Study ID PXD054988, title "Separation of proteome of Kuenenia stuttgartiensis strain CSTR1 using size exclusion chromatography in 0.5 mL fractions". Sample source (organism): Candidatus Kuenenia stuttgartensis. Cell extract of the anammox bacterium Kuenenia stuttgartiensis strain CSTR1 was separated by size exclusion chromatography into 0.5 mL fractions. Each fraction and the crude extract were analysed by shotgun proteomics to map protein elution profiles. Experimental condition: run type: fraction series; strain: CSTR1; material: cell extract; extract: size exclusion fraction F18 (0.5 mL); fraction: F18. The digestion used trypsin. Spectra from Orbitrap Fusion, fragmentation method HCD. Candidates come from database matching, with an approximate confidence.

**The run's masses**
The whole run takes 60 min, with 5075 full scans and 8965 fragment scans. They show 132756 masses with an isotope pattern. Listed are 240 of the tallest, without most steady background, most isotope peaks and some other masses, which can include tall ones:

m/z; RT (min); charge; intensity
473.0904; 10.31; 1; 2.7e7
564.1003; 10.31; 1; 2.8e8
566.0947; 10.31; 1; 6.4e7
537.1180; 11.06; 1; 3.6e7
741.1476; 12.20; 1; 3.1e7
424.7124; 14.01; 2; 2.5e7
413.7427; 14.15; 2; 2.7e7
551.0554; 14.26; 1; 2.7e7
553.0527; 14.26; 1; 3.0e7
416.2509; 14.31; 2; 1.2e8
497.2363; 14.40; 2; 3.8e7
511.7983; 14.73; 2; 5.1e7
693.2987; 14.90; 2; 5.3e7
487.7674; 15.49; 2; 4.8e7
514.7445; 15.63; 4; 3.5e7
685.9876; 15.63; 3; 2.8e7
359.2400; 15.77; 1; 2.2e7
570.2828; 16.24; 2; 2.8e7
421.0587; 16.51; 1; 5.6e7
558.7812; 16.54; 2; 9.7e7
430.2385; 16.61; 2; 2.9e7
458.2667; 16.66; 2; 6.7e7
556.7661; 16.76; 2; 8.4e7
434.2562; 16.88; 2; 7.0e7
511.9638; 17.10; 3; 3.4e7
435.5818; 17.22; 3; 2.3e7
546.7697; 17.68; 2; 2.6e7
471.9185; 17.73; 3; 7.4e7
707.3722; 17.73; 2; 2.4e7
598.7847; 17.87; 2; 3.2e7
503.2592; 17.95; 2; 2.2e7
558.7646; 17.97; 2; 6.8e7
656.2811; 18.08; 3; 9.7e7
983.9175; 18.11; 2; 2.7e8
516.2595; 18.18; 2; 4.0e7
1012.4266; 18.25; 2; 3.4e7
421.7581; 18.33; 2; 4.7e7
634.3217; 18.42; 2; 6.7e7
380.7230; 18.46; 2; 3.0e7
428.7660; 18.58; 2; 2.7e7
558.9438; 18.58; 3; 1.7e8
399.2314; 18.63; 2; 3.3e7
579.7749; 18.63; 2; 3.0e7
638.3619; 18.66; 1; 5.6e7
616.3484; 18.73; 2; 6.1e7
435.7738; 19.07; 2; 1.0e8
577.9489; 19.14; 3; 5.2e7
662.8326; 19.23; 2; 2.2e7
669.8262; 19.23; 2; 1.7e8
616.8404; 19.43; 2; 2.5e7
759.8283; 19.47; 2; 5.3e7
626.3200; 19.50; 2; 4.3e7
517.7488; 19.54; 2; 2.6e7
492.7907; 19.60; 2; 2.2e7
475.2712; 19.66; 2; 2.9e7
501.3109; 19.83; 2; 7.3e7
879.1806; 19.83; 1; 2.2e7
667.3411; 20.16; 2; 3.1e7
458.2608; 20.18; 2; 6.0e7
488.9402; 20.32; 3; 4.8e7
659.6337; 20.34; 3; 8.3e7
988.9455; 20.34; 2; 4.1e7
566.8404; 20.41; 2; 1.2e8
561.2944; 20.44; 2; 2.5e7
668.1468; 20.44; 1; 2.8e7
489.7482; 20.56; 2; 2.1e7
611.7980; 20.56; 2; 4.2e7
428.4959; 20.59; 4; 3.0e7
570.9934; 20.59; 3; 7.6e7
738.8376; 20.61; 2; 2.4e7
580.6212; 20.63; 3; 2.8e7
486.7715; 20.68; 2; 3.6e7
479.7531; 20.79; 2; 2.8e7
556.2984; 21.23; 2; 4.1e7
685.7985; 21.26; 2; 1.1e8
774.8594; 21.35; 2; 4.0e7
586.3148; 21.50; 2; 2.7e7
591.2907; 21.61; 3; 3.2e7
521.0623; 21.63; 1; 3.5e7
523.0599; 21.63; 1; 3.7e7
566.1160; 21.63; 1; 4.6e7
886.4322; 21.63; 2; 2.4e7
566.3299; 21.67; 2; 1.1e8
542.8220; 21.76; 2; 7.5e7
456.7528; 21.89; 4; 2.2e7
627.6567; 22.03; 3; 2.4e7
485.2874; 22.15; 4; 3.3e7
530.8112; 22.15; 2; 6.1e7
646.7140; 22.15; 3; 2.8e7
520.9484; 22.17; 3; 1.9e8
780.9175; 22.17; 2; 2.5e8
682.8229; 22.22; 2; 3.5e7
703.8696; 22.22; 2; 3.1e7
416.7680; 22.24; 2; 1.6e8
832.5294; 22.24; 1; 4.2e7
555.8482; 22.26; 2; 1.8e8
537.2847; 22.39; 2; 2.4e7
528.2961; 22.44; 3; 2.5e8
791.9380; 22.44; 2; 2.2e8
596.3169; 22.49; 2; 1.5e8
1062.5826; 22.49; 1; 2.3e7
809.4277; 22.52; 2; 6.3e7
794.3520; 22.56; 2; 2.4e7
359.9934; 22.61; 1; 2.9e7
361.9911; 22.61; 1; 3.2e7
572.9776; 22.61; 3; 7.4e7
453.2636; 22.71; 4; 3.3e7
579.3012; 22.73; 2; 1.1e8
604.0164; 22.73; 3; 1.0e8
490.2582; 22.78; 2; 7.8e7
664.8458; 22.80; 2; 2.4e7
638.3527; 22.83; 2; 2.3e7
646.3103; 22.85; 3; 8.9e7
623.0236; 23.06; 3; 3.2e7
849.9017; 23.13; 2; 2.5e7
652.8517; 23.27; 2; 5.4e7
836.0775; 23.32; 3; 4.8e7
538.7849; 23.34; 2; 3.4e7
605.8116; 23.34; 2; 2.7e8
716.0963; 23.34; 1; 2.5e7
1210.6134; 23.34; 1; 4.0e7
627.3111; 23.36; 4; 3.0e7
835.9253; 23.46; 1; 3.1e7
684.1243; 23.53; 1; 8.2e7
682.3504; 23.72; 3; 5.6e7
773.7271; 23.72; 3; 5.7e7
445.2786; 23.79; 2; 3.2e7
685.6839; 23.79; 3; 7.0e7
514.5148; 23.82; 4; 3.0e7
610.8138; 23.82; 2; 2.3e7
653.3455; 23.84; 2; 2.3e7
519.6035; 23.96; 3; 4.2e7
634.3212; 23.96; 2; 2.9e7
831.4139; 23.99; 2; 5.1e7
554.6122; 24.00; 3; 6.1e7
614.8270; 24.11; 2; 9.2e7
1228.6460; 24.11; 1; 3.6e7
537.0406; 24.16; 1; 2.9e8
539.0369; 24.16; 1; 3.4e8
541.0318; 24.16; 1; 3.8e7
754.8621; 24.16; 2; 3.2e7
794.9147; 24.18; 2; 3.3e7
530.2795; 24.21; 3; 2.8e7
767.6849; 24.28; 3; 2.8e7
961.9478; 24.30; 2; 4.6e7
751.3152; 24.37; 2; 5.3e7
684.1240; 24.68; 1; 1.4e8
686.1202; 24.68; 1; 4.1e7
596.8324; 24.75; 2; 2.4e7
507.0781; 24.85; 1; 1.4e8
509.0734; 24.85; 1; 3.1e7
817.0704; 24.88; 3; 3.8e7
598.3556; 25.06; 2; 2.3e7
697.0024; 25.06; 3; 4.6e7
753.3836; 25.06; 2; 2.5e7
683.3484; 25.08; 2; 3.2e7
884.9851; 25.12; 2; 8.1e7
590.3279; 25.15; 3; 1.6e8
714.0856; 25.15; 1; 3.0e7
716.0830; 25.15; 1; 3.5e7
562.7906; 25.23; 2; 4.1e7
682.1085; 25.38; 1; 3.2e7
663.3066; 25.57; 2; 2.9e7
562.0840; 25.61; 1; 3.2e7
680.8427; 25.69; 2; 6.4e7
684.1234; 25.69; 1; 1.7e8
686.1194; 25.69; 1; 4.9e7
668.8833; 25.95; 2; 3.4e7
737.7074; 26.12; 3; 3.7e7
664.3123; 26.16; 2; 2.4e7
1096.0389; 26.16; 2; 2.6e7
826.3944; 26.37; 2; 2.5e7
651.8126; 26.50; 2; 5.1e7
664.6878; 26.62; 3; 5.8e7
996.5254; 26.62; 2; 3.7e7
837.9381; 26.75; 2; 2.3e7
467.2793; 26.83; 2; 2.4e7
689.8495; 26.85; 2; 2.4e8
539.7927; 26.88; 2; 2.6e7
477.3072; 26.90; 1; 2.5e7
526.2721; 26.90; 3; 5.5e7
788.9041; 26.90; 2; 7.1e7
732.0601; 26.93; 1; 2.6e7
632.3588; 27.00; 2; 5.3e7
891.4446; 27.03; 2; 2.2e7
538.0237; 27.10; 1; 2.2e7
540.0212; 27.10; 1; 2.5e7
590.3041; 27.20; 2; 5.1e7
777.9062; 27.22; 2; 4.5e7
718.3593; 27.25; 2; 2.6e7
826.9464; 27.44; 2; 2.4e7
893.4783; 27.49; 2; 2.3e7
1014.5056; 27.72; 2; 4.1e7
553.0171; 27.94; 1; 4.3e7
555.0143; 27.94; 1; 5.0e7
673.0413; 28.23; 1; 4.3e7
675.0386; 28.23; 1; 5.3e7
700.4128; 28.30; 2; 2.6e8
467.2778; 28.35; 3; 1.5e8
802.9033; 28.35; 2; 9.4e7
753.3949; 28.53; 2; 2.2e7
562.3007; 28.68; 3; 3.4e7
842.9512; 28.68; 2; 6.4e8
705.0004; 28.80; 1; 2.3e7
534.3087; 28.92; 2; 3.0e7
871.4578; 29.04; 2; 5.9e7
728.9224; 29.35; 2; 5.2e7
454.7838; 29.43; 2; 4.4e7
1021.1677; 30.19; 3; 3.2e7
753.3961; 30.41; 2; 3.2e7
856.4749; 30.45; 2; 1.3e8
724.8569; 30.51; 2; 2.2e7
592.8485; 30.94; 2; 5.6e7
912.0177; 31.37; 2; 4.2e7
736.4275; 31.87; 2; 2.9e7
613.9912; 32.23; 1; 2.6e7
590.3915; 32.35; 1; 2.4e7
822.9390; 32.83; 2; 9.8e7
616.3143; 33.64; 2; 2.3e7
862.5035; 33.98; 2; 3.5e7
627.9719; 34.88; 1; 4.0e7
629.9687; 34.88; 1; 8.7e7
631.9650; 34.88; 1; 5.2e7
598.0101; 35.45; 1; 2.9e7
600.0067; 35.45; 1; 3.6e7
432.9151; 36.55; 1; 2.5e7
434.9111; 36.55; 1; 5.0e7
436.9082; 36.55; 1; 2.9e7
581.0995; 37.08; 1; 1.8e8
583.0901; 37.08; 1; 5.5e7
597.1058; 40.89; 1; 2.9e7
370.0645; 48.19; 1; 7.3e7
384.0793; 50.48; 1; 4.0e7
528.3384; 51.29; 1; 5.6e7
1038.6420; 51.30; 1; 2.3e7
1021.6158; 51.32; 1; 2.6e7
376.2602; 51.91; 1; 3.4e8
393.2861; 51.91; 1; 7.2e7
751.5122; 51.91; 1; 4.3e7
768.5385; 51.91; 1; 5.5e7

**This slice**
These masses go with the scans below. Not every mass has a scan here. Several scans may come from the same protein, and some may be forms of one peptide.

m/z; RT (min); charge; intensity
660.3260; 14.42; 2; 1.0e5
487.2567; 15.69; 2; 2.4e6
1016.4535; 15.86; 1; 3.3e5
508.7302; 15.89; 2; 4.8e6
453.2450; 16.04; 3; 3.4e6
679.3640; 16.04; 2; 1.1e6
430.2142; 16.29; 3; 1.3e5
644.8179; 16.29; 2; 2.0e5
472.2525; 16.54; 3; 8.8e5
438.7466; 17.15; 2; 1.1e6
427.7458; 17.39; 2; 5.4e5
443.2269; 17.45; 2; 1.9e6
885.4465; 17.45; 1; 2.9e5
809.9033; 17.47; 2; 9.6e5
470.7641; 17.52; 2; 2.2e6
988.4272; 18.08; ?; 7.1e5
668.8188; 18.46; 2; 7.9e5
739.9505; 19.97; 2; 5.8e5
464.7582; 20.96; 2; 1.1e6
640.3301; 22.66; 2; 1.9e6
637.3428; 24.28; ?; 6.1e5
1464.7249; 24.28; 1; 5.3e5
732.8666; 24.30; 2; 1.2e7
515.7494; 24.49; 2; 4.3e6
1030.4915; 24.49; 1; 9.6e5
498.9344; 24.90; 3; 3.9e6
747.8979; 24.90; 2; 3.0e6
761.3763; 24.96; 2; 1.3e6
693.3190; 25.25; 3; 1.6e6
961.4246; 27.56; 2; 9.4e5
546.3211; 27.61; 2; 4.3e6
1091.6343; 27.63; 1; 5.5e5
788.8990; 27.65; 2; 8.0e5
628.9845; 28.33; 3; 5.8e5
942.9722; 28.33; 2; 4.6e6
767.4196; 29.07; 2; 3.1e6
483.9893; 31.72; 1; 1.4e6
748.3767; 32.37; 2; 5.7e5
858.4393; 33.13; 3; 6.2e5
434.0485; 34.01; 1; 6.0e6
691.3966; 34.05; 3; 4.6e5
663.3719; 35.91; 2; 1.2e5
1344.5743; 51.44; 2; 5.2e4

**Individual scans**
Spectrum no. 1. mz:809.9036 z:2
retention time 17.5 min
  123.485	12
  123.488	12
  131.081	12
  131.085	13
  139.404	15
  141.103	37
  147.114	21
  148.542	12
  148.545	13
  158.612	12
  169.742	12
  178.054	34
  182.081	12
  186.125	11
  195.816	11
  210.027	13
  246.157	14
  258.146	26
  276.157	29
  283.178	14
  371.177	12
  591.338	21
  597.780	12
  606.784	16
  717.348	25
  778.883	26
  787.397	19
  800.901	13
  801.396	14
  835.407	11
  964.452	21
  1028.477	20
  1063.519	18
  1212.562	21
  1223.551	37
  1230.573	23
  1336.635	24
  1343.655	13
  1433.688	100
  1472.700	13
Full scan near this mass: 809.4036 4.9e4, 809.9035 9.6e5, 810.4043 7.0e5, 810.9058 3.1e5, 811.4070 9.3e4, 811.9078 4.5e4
Top hit: [+57.0215]-KPIC[+57.0215]VEEDTTIEK [80%]; K[+57.0215]PIC[+57.0215]VEEDTTIEK [10%]
Localization is not certain.
From: Putative inosine-5'-monophosphate dehydrogenase related protein II (PAB2191, Q1Q1N9, Kuenenia stuttgartiensis)
Peak annotations (first sequence): y1 147.114, b1 186.125, y2-H2O 258.146, y2 276.157, b2 283.178, internal PIC[+57.0215] 371.177, y5 591.338, b10-H2O++ 606.784, y12++ 717.348, precursor-H2O++ 800.901, precursor-NH3++ 801.396, y7 835.407, y8 964.452, b8 1028.477, y9 1063.519, b10-H2O 1212.562, y10 1223.551, b10 1230.573, y11 1336.635, b11 1343.655, y12 1433.688, b12 1472.700

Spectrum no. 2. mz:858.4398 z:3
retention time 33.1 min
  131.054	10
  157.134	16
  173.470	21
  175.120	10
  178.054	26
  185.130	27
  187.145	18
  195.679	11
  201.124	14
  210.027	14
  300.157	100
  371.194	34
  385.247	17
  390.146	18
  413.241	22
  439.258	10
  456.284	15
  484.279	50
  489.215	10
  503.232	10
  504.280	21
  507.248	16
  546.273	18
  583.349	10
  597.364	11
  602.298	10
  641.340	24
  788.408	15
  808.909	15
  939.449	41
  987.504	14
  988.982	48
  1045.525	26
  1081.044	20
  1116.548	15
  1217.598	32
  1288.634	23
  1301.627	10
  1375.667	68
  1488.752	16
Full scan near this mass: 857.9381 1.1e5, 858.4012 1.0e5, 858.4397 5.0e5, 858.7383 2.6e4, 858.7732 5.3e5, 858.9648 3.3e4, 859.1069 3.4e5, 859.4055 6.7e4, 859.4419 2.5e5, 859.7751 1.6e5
Top hit: LADLAIVC[+57.0215]TGAISATEQAFHSIER [99%]
From: Putative sorbitol dehydrogenase (gutB, Q1Q2R9, Kuenenia stuttgartiensis)
Peak annotations: a2 157.134, y1 175.120, b2 185.130, internal IS 201.124, b3 300.157, internal ADLA 371.194, a4 385.247, internal C[+57.0215]TGA 390.146, b4 413.241, a5 456.284, b5 484.279, y4 504.280, b6 597.364, y5 641.340, y6 788.408, y15++ 808.909, y17++ 939.449, y8 987.504, y18++ 988.982, y19++ 1045.525, y20++ 1081.044, y9 1116.548, y10 1217.598, y11 1288.634, y12 1375.667, y13 1488.752

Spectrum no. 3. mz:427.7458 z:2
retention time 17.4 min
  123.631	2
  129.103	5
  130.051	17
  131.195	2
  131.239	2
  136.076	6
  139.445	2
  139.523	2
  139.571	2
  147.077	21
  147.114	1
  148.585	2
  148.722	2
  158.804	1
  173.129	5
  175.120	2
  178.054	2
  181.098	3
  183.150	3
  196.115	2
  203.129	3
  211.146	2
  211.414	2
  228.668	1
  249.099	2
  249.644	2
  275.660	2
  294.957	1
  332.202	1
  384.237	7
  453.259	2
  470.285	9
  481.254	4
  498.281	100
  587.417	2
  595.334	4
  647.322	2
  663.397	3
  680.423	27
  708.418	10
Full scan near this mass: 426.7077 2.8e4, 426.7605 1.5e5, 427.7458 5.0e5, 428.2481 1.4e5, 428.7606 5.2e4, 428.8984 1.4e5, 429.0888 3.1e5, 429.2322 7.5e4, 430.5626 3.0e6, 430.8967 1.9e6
Top hit: RINNPLQ [80%]
From: Exported protein (KsCSTR_21230, Q1Q303, Kuenenia stuttgartiensis), if the peptide is right
Peak annotations: y1-NH3 130.051, y1 147.077, internal PL-CO 183.150, internal PL 211.146, b4++ 249.644, b3 384.237, a4 470.285, b4-NH3 481.254, b4 498.281, b5 595.334, a6 680.423, b6 708.418

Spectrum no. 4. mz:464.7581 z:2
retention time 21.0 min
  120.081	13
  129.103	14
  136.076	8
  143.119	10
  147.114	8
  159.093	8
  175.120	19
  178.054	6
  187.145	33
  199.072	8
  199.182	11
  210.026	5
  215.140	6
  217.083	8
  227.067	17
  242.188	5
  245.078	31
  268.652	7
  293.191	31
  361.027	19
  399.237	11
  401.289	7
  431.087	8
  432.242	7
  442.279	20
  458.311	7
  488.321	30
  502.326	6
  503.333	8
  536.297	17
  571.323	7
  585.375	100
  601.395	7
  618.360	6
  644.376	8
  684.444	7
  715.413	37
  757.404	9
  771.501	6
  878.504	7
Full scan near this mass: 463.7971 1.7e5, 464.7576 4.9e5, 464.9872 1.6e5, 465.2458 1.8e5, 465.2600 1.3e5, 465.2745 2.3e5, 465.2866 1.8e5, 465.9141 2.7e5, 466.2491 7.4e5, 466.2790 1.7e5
Top hit: EDVPSIIR [99%]
From: Putative sorbitol dehydrogenase (gutB, Q1Q2R9, Kuenenia stuttgartiensis)
Peak annotations: y1 175.120, a2 217.083, b2-H2O 227.067, b2 245.078, y5++ 293.191, y3 401.289, y4 488.321, y5 585.375, y6 684.444

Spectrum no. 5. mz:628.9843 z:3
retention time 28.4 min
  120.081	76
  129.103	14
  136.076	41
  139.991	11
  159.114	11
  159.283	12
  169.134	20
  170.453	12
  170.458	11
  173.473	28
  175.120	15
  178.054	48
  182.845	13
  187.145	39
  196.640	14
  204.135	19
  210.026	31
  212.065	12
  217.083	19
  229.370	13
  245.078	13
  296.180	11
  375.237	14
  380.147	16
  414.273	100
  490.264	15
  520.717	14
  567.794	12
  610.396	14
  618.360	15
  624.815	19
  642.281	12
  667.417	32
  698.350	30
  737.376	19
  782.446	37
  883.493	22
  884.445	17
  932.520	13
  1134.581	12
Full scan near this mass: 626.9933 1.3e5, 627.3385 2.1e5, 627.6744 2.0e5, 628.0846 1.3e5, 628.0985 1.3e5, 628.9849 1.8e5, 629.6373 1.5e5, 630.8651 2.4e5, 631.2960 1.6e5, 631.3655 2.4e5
Top hit: VSEYYVNFTDGPVPLGK [99%]
From: Exported protein (KsCSTR_21230, Q1Q303, Kuenenia stuttgartiensis)
Peak annotations: immonium F 120.081, y1-H2O 129.103, immonium Y 136.076, y3++ 159.114, y2 204.135, internal SE 217.083, internal SEY 380.147, y4 414.273, y6 610.396, b5 642.281, y7 667.417, y8 782.446, y9 883.493, y16-H2O++ 884.445

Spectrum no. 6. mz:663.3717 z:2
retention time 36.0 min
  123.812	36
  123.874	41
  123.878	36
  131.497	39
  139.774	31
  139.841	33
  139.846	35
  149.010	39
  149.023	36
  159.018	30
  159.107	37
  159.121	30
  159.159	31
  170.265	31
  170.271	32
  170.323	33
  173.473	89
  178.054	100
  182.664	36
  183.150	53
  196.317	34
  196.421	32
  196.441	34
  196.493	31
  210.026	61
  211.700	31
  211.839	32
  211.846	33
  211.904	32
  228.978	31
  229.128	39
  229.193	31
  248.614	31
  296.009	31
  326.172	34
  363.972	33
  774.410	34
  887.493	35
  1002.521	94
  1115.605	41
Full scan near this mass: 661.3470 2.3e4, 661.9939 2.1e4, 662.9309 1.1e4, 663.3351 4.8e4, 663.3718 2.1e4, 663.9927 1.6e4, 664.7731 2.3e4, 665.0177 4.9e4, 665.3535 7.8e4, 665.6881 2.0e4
Top hit: IPIDLWNLWR [90%]
From: Putative sorbitol dehydrogenase (gutB, Q1Q2R9, Kuenenia stuttgartiensis)
Peak annotations: a2 183.150, y5 774.410, y6 887.493, y7 1002.521, y8 1115.605

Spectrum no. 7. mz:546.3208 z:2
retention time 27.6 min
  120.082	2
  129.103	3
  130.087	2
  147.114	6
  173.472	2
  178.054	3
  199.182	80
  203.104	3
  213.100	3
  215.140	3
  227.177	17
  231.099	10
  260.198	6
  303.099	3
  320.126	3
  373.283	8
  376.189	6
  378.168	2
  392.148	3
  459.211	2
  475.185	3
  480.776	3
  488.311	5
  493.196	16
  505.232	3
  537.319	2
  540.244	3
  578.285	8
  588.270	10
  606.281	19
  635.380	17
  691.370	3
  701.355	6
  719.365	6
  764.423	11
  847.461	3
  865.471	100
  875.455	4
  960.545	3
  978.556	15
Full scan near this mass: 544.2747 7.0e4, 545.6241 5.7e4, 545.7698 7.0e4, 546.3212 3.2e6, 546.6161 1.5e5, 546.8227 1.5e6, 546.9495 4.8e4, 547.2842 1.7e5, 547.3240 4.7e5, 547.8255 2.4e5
Top hit: IITEFDLIK [99%]
From: Putative inosine-5'-monophosphate dehydrogenase related protein II (PAB2191, Q1Q1N9, Kuenenia stuttgartiensis)
Peak annotations: immonium F 120.082, y1-H2O 129.103, y1-NH3 130.087, y1 147.114, a2 199.182, internal TE-CO 203.104, internal IT 215.140, b2 227.177, internal TE 231.099, y2 260.198, y3 373.283, internal FDL 376.189, internal TEF 378.168, internal EFD 392.148, y8-H2O++ 480.776, y4 488.311, internal TEFD 493.196, internal EFDL 505.232, precursor-H2O++ 537.319, y5 635.380, a6 691.370, b6-H2O 701.355, b6 719.365, y6 764.423, y7-H2O 847.461, y7 865.471, y8-H2O 960.545, y8 978.556

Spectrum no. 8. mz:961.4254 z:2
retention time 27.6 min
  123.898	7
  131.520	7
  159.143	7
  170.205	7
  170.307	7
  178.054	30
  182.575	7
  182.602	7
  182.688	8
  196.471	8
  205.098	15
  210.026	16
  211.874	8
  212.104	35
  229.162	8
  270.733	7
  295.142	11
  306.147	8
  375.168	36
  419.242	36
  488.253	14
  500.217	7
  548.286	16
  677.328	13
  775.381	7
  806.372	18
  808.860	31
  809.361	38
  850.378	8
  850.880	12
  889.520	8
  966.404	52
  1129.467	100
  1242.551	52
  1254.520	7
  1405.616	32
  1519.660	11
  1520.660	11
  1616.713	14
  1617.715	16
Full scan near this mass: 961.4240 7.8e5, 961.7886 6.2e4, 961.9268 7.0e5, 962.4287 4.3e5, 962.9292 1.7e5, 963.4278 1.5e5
Top hit: FGTPNYLYC[+57.0215]EEEPFR [99%]
From: Exported protein (KsCSTR_21230, Q1Q303, Kuenenia stuttgartiensis)
Peak annotations: b2 205.098, internal PN 212.104, b3 306.147, internal PNY 375.168, y3 419.242, internal PNYL 488.253, b5-NH3 500.217, y4 548.286, y5 677.328, b7-H2O 775.381, y6 806.372, y12++ 808.860, y12++ isotope 809.361, y13-H2O++ 850.378, y13-H2O++ isotope 850.880, y7 966.404, y8 1129.467, y9 1242.551, y10 1405.616, y11 1519.660, y11 isotope 1520.660, y12 1616.713, y12 isotope 1617.715

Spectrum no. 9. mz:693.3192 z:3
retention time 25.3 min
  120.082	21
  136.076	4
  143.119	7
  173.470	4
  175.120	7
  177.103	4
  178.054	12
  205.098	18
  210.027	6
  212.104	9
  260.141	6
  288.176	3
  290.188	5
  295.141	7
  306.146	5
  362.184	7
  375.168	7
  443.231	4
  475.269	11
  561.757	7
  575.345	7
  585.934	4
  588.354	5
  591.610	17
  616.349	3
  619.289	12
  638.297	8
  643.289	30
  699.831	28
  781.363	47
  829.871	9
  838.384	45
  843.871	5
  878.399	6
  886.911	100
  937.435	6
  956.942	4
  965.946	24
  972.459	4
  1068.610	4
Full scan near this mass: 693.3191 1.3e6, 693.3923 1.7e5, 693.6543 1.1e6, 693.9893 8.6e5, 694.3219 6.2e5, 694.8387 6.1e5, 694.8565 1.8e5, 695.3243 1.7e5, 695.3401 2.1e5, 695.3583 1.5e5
Compared with scan 8, this peptide measures about 156.10 Da heavier. Shared peaks include scan 8's b2 and b3. Moved by the same mass, divided by the ion's charge: that scan's y3 to 575.345 (y4 here), y12++ to 886.911 (y13++ here).
Top hit: FGTPNYLYC[+57.0215]EEEPFRR [99%]
From: Exported protein (KsCSTR_21230, Q1Q303, Kuenenia stuttgartiensis)
Peak annotations: immonium F 120.082, immonium Y 136.076, y1 175.120, a2 177.103, b2 205.098, internal PN 212.104, y4++ 288.176, b3 306.146, internal PNY 375.168, y8++ 561.757, y4 575.345, y13+++ 591.610, y9++ 643.289, y10++ 699.831, y11++ 781.363, y12-NH3++ 829.871, y12++ 838.384, y13-NH3++ 878.399, y13++ 886.911, y14++ 937.435, y15-H2O++ 956.942, y15++ 965.946

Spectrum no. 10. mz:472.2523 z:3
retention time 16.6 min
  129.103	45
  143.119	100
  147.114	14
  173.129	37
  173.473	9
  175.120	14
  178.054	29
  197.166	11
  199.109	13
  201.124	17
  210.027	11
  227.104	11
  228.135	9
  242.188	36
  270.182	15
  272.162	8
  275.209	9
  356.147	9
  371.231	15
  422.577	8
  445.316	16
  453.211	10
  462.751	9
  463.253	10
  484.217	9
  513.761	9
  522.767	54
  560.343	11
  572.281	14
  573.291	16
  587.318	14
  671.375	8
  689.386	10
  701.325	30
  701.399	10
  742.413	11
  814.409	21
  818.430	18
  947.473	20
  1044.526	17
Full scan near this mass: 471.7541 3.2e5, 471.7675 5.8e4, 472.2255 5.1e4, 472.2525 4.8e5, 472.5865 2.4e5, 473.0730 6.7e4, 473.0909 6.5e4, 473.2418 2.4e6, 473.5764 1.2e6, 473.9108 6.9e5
Top hit: [+57.0215]-IVTPEEEDGLKK [65%]
From: Exported protein (KsCSTR_21230, Q1Q303, Kuenenia stuttgartiensis), if the peptide is right
Peak annotations: y1-H2O 129.103, a1 143.119, y1 147.114, internal VT-CO 173.129, internal TP 199.109, internal VT 201.124, internal PE 227.104, a2 242.188, b2 270.182, y5-NH3++ 272.162, y2 275.209, internal PEE 356.147, b3 371.231, y4 445.316, y9-H2O++ 513.761, y9++ 522.767, y5 560.343, y10++ 573.291, y6-H2O 671.375, y6 689.386, y7 818.430, y8 947.473, y9 1044.526

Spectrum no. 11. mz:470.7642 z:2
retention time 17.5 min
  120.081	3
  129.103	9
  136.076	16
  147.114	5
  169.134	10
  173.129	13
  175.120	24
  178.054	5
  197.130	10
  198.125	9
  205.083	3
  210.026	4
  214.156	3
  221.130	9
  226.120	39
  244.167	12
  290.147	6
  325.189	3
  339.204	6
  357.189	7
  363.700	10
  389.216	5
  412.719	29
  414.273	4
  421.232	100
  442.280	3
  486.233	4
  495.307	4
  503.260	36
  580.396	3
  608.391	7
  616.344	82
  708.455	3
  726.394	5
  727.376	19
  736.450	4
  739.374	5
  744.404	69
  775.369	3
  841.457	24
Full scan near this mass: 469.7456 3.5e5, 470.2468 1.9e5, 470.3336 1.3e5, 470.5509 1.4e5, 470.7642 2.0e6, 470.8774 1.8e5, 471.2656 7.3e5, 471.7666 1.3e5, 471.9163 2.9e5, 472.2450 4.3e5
Top hit: VPQINVDR [99%]
From: Putative sorbitol dehydrogenase (gutB, Q1Q2R9, Kuenenia stuttgartiensis)
Peak annotations: a2 169.134, y1 175.120, b2 197.130, internal PQ-CO 198.125, internal PQ 226.120, y2 290.147, b3 325.189, internal PQI 339.204, y6-H2O++ 363.700, y3 389.216, y7-NH3++ 412.719, y7++ 421.232, y4-NH3 486.233, y4 503.260, y5 616.344, y6-H2O 726.394, y6-NH3 727.376, y6 744.404, y7 841.457

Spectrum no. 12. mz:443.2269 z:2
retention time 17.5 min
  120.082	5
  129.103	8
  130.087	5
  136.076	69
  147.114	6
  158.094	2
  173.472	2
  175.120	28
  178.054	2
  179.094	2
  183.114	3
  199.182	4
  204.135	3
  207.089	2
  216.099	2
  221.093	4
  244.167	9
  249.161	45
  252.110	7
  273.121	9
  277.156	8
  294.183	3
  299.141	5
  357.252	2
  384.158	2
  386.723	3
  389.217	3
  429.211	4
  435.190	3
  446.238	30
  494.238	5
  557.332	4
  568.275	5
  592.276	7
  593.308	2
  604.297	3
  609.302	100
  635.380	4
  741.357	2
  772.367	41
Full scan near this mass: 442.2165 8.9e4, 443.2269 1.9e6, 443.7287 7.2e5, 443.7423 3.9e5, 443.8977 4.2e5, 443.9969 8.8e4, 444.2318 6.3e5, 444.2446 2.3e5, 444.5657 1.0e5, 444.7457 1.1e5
Top hit: IYYGVDR [99%]
From: Exported protein (KsCSTR_21230, Q1Q303, Kuenenia stuttgartiensis)
Peak annotations: immonium Y 136.076, y1-NH3 158.094, y1 175.120, internal YG 221.093, a2 249.161, y2-NH3 273.121, b2 277.156, internal YYG 384.158, y3 389.217, y4-NH3 429.211, internal YGVD 435.190, y4 446.238, y5-NH3 592.276, y5 609.302, y6 772.367

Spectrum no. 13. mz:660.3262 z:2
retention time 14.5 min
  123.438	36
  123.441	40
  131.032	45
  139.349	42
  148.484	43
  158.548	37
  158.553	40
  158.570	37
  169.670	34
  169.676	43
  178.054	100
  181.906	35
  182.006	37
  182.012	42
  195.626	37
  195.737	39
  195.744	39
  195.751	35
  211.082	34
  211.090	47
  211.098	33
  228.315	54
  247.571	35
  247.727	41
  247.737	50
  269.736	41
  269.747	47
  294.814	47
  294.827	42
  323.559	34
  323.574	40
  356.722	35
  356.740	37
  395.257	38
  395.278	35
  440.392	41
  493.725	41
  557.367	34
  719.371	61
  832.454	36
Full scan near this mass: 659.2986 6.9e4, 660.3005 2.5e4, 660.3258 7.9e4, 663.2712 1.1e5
Top hit: SAEEALSKEEAR [60%]
From: ATP synthase epsilon chain (atpC, Q1Q3G9, Kuenenia stuttgartiensis), if the peptide is right
Peak annotations: y6 719.371, y7 832.454

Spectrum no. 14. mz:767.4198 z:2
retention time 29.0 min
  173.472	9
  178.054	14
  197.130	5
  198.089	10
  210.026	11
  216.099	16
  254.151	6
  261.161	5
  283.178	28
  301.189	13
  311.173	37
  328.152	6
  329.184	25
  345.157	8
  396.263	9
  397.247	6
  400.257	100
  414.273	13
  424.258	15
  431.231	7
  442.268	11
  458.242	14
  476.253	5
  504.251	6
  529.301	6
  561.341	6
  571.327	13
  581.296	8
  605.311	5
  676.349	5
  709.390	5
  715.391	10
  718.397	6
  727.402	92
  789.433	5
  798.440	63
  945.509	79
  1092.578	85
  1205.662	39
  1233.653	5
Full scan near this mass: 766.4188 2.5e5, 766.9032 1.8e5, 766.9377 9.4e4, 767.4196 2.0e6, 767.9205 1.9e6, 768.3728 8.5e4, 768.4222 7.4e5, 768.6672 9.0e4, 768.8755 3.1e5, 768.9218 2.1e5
Top hit: GGTILFFAPTEPGVK [99%]
From: Putative sorbitol dehydrogenase (gutB, Q1Q2R9, Kuenenia stuttgartiensis)
Peak annotations: b3-H2O 198.089, b3 216.099, internal PGV 254.151, internal LF 261.161, a4 301.189, b4-H2O 311.173, internal PTE 328.152, b4 329.184, y4 400.257, a5 414.273, b5-H2O 424.258, b5 442.268, y5 529.301, b6-H2O 571.327, internal PTEPGV 581.296, y7-H2O 709.390, b7-H2O 718.397, y7 727.402, b8-H2O 789.433, y8 798.440, y9 945.509, y10 1092.578, y11 1205.662

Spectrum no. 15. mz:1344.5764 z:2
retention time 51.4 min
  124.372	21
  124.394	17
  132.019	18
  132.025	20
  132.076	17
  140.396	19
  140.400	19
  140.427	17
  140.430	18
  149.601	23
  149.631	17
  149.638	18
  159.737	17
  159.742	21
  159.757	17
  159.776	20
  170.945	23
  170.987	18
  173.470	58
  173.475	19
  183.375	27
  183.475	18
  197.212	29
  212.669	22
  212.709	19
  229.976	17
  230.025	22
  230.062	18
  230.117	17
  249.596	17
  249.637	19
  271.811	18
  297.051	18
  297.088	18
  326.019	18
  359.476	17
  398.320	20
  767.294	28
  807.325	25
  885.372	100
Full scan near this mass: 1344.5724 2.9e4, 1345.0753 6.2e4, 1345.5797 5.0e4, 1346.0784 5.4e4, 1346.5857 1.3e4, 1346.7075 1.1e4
Top hit: unidentified

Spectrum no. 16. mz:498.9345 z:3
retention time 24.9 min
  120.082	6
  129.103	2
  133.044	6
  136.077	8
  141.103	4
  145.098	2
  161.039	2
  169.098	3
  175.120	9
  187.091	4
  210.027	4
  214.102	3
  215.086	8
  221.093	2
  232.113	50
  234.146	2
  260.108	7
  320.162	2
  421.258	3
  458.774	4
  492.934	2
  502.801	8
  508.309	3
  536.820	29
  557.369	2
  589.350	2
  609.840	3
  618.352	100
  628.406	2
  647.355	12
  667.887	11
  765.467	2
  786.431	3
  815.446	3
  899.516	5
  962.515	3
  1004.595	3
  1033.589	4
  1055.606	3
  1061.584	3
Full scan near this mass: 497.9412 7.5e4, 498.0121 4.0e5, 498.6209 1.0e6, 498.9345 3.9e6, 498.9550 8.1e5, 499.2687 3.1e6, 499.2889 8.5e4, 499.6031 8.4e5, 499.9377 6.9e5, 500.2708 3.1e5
Top hit: C[+57.0215]VYGVLRPEFVR [99%]
From: Putative inosine-5'-monophosphate dehydrogenase related protein II (PAB2191, Q1Q1N9, Kuenenia stuttgartiensis)
Peak annotations: immonium F 120.082, a1 133.044, immonium Y 136.077, y1 175.120, internal YG 221.093, a2 232.113, b2 260.108, internal VYG 320.162, y3 421.258, y7++ 458.774, precursor-H2O+++ 492.934, y8++ 508.309, y9++ 536.820, y10-NH3++ 609.840, y10++ 618.352, y5 647.355, y11++ 667.887, y6-NH3 786.431, y7-NH3 899.516, y9-NH3 1055.606

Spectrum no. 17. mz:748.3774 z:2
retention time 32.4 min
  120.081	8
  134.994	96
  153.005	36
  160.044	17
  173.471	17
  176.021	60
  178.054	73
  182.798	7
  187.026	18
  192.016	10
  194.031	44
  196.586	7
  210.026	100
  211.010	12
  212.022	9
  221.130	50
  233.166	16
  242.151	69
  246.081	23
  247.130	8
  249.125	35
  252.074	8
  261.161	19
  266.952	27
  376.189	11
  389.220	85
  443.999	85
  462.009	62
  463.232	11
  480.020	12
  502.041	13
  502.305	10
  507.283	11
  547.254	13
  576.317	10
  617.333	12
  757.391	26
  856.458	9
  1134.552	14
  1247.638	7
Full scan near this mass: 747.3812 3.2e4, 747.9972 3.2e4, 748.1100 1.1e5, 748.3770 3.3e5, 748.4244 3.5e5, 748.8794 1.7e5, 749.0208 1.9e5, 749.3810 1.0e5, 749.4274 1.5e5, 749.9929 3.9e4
Top hit: TFLYDVPLHDLY [90%]
From: Exported protein (KsCSTR_21230, Q1Q303, Kuenenia stuttgartiensis)
Peak annotations: immonium F 120.081, a2 221.130, b2 249.125, y4 547.254, y6 757.391, y7 856.458, y9 1134.552, y10 1247.638

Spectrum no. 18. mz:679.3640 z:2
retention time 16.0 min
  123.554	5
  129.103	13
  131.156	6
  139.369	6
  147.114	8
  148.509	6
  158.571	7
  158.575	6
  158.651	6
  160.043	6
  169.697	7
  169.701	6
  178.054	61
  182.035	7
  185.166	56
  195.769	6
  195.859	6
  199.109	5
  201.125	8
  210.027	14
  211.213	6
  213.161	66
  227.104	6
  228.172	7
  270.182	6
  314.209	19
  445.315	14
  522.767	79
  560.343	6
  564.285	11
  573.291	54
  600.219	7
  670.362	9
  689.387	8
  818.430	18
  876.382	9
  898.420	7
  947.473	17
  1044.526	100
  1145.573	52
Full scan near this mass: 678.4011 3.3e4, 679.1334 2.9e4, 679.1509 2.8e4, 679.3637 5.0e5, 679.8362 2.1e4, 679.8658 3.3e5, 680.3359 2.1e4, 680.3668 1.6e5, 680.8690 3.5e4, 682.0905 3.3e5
Top hit: IVTPEEEDGLKK [99%]
From: Exported protein (KsCSTR_21230, Q1Q303, Kuenenia stuttgartiensis)
Peak annotations: y1-H2O 129.103, y1 147.114, a2 185.166, internal TP 199.109, internal VT 201.125, b2 213.161, internal PE 227.104, b3 314.209, y4 445.315, y9++ 522.767, y5 560.343, y10-H2O++ 564.285, y10++ 573.291, internal PEEED 600.219, precursor-H2O++ 670.362, y6 689.387, y7 818.430, y8 947.473, y9 1044.526, y10 1145.573

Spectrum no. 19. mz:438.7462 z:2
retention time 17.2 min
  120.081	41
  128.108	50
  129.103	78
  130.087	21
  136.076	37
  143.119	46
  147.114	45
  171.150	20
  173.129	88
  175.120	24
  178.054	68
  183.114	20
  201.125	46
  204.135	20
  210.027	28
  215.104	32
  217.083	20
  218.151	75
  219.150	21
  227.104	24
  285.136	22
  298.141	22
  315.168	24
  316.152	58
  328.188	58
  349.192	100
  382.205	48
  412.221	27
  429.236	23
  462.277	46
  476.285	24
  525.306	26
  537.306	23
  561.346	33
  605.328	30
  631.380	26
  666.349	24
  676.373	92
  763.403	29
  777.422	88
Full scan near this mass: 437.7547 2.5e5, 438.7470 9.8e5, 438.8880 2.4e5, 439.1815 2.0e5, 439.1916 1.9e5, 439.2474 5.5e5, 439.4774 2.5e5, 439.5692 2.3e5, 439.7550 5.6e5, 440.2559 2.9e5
Top hit: VTDVIMAK [99%]
From: Putative inosine-5'-monophosphate dehydrogenase related protein II (PAB2191, Q1Q1N9, Kuenenia stuttgartiensis)
Peak annotations: y1-H2O 129.103, y1-NH3 130.087, y1 147.114, a2 173.129, b2-H2O 183.114, b2 201.125, internal DV 215.104, internal TD 217.083, y2 218.151, b3-H2O 298.141, b3 316.152, internal DVI 328.188, y3 349.192, internal TDVI 429.236, y4 462.277, y5 561.346, y6 676.373, y7 777.422

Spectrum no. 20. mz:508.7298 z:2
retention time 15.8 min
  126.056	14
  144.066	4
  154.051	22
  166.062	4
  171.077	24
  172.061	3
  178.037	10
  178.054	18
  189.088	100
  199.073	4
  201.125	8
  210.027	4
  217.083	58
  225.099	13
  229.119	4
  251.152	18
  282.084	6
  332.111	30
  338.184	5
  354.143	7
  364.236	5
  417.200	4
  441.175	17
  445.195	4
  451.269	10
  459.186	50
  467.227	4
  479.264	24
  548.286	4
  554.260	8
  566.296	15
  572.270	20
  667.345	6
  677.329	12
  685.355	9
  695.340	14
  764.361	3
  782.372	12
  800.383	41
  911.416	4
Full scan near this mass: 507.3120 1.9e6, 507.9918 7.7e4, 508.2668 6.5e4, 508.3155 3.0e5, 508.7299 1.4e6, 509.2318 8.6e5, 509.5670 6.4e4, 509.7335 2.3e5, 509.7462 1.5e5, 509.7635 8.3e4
Top hit: SEDIIHSES [99%]
From: Putative inosine-5'-monophosphate dehydrogenase related protein II (PAB2191, Q1Q1N9, Kuenenia stuttgartiensis)
Peak annotations: a2 189.088, b2-H2O 199.073, internal DI-CO 201.125, b2 217.083, internal HS 225.099, internal DI 229.119, internal IH 251.152, b3 332.111, internal IHS 338.184, internal HSE 354.143, internal IIH 364.236, a4 417.200, y4-H2O 441.175, b4 445.195, internal IIHS 451.269, y4 459.186, internal IHSE 467.227, internal DIIH 479.264, y5-H2O 554.260, y5 572.270, y6-H2O 667.345, b6-H2O 677.329, y6 685.355, b6 695.340, b7-H2O 764.361, b7 782.372, y7 800.383, b8 911.416

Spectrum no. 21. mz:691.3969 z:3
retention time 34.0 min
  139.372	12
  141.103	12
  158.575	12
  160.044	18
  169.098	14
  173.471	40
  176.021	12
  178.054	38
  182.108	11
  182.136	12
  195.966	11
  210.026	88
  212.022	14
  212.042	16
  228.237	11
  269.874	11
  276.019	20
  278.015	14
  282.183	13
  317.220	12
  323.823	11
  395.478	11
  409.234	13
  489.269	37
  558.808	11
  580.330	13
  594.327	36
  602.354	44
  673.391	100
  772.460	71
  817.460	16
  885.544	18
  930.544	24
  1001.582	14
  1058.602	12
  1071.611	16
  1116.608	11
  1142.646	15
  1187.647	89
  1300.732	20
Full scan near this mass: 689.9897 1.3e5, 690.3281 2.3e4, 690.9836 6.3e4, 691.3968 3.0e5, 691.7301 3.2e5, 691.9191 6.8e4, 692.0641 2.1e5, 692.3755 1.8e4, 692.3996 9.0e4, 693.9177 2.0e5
Top hit: APLVLGHEIAGEIVAIGDAVK [99%]
From: Putative sorbitol dehydrogenase (gutB, Q1Q2R9, Kuenenia stuttgartiensis)
Peak annotations: a2 141.103, b2 169.098, b3 282.183, y3 317.220, b8++ 409.234, y5 489.269, b12++ 594.327, y6 602.354, y7 673.391, y8 772.460, b8 817.460, y9 885.544, b9 930.544, b10 1001.582, b11 1058.602, y11 1071.611, y12 1142.646, b12 1187.647, b13 1300.732

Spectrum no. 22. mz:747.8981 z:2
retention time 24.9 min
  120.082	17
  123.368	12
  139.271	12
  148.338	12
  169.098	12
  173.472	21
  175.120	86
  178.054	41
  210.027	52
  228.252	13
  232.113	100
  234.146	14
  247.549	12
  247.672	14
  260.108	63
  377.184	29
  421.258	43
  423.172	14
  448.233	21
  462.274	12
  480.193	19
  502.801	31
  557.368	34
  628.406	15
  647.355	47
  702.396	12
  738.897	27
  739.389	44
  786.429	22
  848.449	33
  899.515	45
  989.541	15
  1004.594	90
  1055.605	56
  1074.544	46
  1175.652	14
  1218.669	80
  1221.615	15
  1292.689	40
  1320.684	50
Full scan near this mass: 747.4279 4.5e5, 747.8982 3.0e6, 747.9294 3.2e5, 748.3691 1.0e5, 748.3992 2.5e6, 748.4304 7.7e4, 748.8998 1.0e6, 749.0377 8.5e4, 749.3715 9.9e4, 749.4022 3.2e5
Same neutral mass as scan 16, at another charge and at about the same time. Shared peaks include that scan's b2, y1, y3 and y5.
Top hit: C[+57.0215]VYGVLRPEFVR [99%]
From: Putative inosine-5'-monophosphate dehydrogenase related protein II (PAB2191, Q1Q1N9, Kuenenia stuttgartiensis)
Peak annotations: immonium F 120.082, y1 175.120, a2 232.113, b2 260.108, y3 421.258, b3 423.172, b4 480.193, y5 647.355, precursor-H2O++ 738.897, precursor-NH3++ 739.389, y6-NH3 786.429, b7 848.449, y7-NH3 899.515, y9-NH3 1055.605, b9 1074.544, y10-NH3 1218.669, b10 1221.615, a11 1292.689, b11 1320.684

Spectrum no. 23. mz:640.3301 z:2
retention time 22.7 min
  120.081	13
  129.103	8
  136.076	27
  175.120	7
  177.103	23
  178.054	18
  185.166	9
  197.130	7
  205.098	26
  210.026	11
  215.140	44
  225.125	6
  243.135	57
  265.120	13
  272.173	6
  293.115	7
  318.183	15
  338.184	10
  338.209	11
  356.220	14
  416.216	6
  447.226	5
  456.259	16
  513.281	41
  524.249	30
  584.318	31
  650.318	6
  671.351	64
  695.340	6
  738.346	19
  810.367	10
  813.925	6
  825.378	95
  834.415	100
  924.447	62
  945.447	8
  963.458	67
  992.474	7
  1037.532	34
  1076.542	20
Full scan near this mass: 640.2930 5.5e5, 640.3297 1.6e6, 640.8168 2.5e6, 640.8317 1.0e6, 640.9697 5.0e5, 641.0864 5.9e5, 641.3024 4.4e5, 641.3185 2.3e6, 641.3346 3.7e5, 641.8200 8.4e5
Top hit: EIIVSVDGEYR [99%]
From: Exported protein (KsCSTR_21230, Q1Q303, Kuenenia stuttgartiensis)
Peak annotations: immonium Y 136.076, y1 175.120, a2 215.140, b2-H2O 225.125, b2 243.135, internal EY-CO 265.120, internal EY 293.115, y2 338.184, b3-H2O 338.209, b3 356.220, y4 524.249, y6 738.346, y7 825.378, y8 924.447, y9 1037.532
Likely also present: GFLEYSAGPSPR, 2+, precursor 640.82. Ions: b2 205.098, y2 272.173, b3 318.183, b4 447.226, y4 456.259, y5 513.281, y6 584.318, y7 671.351, y8 834.415, y9 963.458, y10 1076.542

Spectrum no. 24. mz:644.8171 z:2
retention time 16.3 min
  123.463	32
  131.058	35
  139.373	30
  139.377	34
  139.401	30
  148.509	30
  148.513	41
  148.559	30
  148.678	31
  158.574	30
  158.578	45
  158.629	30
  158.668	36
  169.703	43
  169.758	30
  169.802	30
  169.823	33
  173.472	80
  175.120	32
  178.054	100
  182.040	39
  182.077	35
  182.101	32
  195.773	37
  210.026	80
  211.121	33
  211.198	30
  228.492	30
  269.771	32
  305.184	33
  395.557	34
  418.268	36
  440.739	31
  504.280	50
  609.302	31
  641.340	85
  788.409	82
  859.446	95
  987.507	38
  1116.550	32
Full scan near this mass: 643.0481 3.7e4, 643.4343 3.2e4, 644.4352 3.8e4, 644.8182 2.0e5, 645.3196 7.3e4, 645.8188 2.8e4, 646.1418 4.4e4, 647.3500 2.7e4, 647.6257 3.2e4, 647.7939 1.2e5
Relative to scan 2, the neutral mass is about 1284.68 Da lighter. Recurring here: that scan's y1, y4, y5, y6, y8 and y9.
Top hit: ATEQAFHSIER [99%]
From: Putative sorbitol dehydrogenase (gutB, Q1Q2R9, Kuenenia stuttgartiensis)
Peak annotations: y1 175.120, y4 504.280, y10++ 609.302, y5 641.340, y6 788.409, y7 859.446, y8 987.507, y9 1116.550

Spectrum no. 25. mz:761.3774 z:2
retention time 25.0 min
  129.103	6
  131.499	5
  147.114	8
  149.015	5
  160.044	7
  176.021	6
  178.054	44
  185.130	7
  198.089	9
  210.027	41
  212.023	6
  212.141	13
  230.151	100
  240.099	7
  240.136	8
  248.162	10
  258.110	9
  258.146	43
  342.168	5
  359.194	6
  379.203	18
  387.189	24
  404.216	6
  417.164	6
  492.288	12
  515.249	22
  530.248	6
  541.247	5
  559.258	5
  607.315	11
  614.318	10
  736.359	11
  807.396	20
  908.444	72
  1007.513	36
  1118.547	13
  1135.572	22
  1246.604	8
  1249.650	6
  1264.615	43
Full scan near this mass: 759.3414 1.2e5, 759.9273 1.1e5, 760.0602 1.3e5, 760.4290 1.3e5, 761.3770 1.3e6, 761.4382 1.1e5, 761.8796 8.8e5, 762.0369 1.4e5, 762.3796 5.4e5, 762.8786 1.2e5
Top hit: [+57.0215]-SLEQVTAEDIMTK [60%]
From: Putative inosine-5'-monophosphate dehydrogenase related protein II (PAB2191, Q1Q1N9, Kuenenia stuttgartiensis), if the peptide is right
Peak annotations: y1-H2O 129.103, y1 147.114, a2 230.151, internal EQ-H2O 240.099, b2-H2O 240.136, y2 248.162, internal EQ 258.110, b2 258.146, a3 359.194, y3 379.203, b3 387.189, internal TAED 417.164, y4 492.288, b4 515.249, y5 607.315, b5 614.318, y6 736.359, y7 807.396, y8 908.444, y9 1007.513, y10-NH3 1118.547, y10 1135.572, y11-H2O 1246.604, y11 1264.615

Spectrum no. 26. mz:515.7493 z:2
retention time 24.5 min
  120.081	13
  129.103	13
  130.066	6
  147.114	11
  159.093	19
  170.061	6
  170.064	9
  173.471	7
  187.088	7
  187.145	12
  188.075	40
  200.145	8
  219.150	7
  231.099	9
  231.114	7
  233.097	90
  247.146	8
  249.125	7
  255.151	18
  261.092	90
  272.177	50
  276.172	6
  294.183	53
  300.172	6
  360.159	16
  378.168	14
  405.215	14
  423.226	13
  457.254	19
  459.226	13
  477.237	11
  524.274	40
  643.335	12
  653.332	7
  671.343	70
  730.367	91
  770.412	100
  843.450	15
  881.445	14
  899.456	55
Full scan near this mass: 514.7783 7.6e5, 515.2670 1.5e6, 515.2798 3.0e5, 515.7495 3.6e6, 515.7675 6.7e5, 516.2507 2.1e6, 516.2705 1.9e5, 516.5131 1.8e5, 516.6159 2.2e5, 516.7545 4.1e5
Top hit: MEVFTEFK [99%]
From: Putative inosine-5'-monophosphate dehydrogenase related protein II (PAB2191, Q1Q1N9, Kuenenia stuttgartiensis)
Peak annotations: immonium F 120.081, y1-H2O 129.103, y1 147.114, internal VF-CO 219.150, internal TE 231.099, internal FT-H2O 231.114, a2 233.097, internal VF 247.146, internal FT 249.125, b2 261.092, y2-H2O 276.172, y2 294.183, b3 360.159, internal FTE 378.168, y3-H2O 405.215, y3 423.226, internal EVFT 477.237, y4 524.274, y5-H2O 653.332, y5 671.343, y6 770.412, y7-H2O 881.445, y7 899.456

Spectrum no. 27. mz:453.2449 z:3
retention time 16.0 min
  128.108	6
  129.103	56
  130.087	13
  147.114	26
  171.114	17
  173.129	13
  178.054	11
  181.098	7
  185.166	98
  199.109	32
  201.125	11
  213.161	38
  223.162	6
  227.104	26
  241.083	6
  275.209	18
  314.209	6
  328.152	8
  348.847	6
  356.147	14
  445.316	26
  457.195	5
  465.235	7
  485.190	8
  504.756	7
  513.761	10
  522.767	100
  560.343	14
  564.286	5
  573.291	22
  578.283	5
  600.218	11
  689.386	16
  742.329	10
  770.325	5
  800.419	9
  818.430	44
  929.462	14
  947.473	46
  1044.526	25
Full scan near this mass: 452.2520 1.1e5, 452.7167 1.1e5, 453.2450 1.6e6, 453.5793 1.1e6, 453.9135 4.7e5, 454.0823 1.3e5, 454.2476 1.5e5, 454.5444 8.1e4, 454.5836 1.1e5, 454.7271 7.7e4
The same neutral mass as scan 18, in a different charge state and at about the same time. Shared peaks include scan 18's y4, y5, y6, y7, y8, y9, y9++ and y10++.
Top hit: IVTPEEEDGLKK [99%]
From: Exported protein (KsCSTR_21230, Q1Q303, Kuenenia stuttgartiensis)
Peak annotations: y1-H2O 129.103, y1-NH3 130.087, y1 147.114, internal GL 171.114, internal VT-CO 173.129, internal TP-H2O 181.098, a2 185.166, internal TP 199.109, internal VT 201.125, b2 213.161, y4++ 223.162, internal PE 227.104, y2 275.209, b3 314.209, internal TPE 328.152, y9+++ 348.847, internal PEE 356.147, y4 445.316, internal TPEE 457.195, y8-H2O++ 465.235, internal PEEE 485.190, y9-H2O++ 513.761, y9++ 522.767, y5 560.343, y10-H2O++ 564.286, y10++ 573.291, internal PEEED 600.218, y6 689.386, y7-H2O 800.419, y7 818.430, y8-H2O 929.462, y8 947.473, y9 1044.526

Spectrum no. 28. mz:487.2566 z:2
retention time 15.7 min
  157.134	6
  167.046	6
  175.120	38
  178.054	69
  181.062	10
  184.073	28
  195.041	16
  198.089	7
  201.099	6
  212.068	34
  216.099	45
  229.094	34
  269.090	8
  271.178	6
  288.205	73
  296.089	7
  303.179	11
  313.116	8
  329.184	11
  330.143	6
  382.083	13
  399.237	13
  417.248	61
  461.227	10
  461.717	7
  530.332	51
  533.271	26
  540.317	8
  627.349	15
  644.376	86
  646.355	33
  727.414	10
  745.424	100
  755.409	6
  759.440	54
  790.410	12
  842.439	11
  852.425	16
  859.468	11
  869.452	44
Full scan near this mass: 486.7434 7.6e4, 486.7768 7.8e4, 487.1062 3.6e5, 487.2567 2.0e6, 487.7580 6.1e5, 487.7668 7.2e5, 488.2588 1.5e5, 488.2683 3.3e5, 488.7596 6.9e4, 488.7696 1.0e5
Top hit: NNTNIELR [99%]
From: Exported protein (KsCSTR_21230, Q1Q303, Kuenenia stuttgartiensis)
Peak annotations: y1 175.120, a2 201.099, b2-NH3 212.068, b2 229.094, y2-NH3 271.178, y2 288.205, b3-NH3 313.116, b3 330.143, y3-H2O 399.237, y3 417.248, y4 530.332, y5-NH3 627.349, y5 644.376, y6-H2O 727.414, y6 745.424, y7-NH3 842.439, y7 859.468
Likely also present: SQLLTEQR, 2+, precursor 487.77. Ions: b2 216.099, y2 303.179, b3 329.184, y4 533.271, y5 646.355, y6 759.440

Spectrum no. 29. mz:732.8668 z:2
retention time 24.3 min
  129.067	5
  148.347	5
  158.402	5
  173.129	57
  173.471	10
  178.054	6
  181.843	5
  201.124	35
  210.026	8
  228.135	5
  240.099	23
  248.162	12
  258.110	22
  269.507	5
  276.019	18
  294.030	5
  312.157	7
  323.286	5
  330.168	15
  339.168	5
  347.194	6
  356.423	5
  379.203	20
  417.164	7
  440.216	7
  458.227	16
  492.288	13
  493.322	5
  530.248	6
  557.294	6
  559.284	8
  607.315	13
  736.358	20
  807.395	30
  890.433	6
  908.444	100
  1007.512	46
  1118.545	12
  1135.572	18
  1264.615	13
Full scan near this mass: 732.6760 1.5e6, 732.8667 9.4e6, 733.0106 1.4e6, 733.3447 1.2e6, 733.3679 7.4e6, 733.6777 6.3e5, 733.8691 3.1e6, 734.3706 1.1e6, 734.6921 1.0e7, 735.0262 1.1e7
Top hit: SLEQVTAEDIMTK [99%]
From: Putative inosine-5'-monophosphate dehydrogenase related protein II (PAB2191, Q1Q1N9, Kuenenia stuttgartiensis)
Peak annotations: a2 173.129, b2 201.124, internal QV 228.135, internal EQ-H2O 240.099, y2 248.162, internal EQ 258.110, b3-H2O 312.157, b3 330.168, y3 379.203, internal TAED 417.164, b4-H2O 440.216, b4 458.227, y4 492.288, b5 557.294, y10-H2O++ 559.284, y5 607.315, y6 736.358, y7 807.395, y8-H2O 890.433, y8 908.444, y9 1007.512, y10-NH3 1118.545, y10 1135.572, y11 1264.615

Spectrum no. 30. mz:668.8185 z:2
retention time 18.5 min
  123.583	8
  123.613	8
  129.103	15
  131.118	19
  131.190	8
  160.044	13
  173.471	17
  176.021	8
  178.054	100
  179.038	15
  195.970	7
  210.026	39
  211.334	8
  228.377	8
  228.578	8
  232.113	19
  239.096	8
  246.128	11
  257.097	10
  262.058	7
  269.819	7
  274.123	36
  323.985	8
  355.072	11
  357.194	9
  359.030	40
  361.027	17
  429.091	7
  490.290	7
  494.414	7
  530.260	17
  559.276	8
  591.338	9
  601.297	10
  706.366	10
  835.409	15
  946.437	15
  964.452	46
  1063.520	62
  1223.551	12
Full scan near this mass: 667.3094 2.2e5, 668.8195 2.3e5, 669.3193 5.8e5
Top hit: IC[+57.0215]VEEDTTIEK [99%]
From: Putative inosine-5'-monophosphate dehydrogenase related protein II (PAB2191, Q1Q1N9, Kuenenia stuttgartiensis)
Peak annotations: y1-H2O 129.103, a2 246.128, b2 274.123, y4 490.290, y5 591.338, y6 706.366, y7 835.409, y8-H2O 946.437, y8 964.452, y9 1063.520, y10 1223.551

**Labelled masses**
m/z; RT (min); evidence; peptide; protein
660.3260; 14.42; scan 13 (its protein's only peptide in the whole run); SAEEALSKEEAR (uncertain); atpC, if the peptide is right (rests on one peptide)
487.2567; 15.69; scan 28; NNTNIELR; Exported protein (Q1Q303)
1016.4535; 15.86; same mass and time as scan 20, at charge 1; SEDIIHSES; Putative inosine-5'-monophosphate dehydrogenase related protein II (Q1Q1N9)
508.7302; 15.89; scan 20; SEDIIHSES; Putative inosine-5'-monophosphate dehydrogenase related protein II (Q1Q1N9)
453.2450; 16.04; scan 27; IVTPEEEDGLKK; Exported protein (Q1Q303)
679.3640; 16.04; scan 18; IVTPEEEDGLKK; Exported protein (Q1Q303)
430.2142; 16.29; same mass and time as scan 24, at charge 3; ATEQAFHSIER; gutB
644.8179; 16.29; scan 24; ATEQAFHSIER; gutB
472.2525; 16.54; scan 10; [+57.0215]-IVTPEEEDGLKK (uncertain); Exported protein (Q1Q303), if the peptide is right
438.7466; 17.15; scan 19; VTDVIMAK; Putative inosine-5'-monophosphate dehydrogenase related protein II (Q1Q1N9)
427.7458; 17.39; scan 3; RINNPLQ (uncertain); Exported protein (Q1Q303), if the peptide is right
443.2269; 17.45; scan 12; IYYGVDR; Exported protein (Q1Q303)
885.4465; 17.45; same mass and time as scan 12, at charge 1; IYYGVDR; Exported protein (Q1Q303)
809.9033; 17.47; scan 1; [+57.0215]-KPIC[+57.0215]VEEDTTIEK (site uncertain); Putative inosine-5'-monophosphate dehydrogenase related protein II (Q1Q1N9)
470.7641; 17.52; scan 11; VPQINVDR; gutB
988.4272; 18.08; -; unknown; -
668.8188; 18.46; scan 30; IC[+57.0215]VEEDTTIEK; Putative inosine-5'-monophosphate dehydrogenase related protein II (Q1Q1N9)
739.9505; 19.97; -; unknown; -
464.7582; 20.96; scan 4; EDVPSIIR; gutB
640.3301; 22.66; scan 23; EIIVSVDGEYR; Exported protein (Q1Q303)
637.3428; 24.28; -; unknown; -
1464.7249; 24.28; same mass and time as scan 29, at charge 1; SLEQVTAEDIMTK; Putative inosine-5'-monophosphate dehydrogenase related protein II (Q1Q1N9)
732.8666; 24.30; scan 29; SLEQVTAEDIMTK; Putative inosine-5'-monophosphate dehydrogenase related protein II (Q1Q1N9)
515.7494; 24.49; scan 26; MEVFTEFK; Putative inosine-5'-monophosphate dehydrogenase related protein II (Q1Q1N9)
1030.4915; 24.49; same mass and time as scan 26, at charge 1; MEVFTEFK; Putative inosine-5'-monophosphate dehydrogenase related protein II (Q1Q1N9)
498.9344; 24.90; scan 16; C[+57.0215]VYGVLRPEFVR; Putative inosine-5'-monophosphate dehydrogenase related protein II (Q1Q1N9)
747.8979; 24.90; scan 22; C[+57.0215]VYGVLRPEFVR; Putative inosine-5'-monophosphate dehydrogenase related protein II (Q1Q1N9)
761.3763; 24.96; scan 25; [+57.0215]-SLEQVTAEDIMTK (uncertain); Putative inosine-5'-monophosphate dehydrogenase related protein II (Q1Q1N9), if the peptide is right
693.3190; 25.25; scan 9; FGTPNYLYC[+57.0215]EEEPFRR; Exported protein (Q1Q303)
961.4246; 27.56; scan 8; FGTPNYLYC[+57.0215]EEEPFR; Exported protein (Q1Q303)
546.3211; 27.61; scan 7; IITEFDLIK; Putative inosine-5'-monophosphate dehydrogenase related protein II (Q1Q1N9)
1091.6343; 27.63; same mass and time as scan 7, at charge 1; IITEFDLIK; Putative inosine-5'-monophosphate dehydrogenase related protein II (Q1Q1N9)
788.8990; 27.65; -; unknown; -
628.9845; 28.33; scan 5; VSEYYVNFTDGPVPLGK; Exported protein (Q1Q303)
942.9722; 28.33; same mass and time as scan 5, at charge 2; VSEYYVNFTDGPVPLGK; Exported protein (Q1Q303)
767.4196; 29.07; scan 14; GGTILFFAPTEPGVK; gutB
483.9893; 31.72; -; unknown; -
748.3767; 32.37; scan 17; TFLYDVPLHDLY; Exported protein (Q1Q303)
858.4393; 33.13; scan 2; LADLAIVC[+57.0215]TGAISATEQAFHSIER; gutB
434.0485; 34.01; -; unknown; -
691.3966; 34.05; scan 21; APLVLGHEIAGEIVAIGDAVK; gutB
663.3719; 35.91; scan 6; IPIDLWNLWR; gutB
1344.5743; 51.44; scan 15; unknown; -

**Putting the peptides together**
- Scans 1, 7, 16, 19, 20, 22, 26, 29 and 30: 8 peptides of Putative inosine-5'-monophosphate dehydrogenase related protein II (PAB2191, Q1Q1N9, Kuenenia stuttgartiensis). These scans cover residues 2-9, 52-60, 67-92, 125-136, 144-151 and 157-165 of its 165 residues. Scan 25 may belong here too.
- Scans 2, 4, 6, 11, 14, 21 and 24: 7 peptides of Putative sorbitol dehydrogenase (gutB, Q1Q2R9, Kuenenia stuttgartiensis). These scans cover residues 50-70, 119-126, 214-221 and 228-276 of its 339 residues.
- Scans 5, 8, 9, 12, 17, 18, 23, 27 and 28: 8 peptides of Exported protein (KsCSTR_21230, Q1Q303, Kuenenia stuttgartiensis). These scans cover residues 47-62, 65-88, 93-107, 116-132 and 214-224 of its 242 residues. Scans 3 and 10 may belong here too.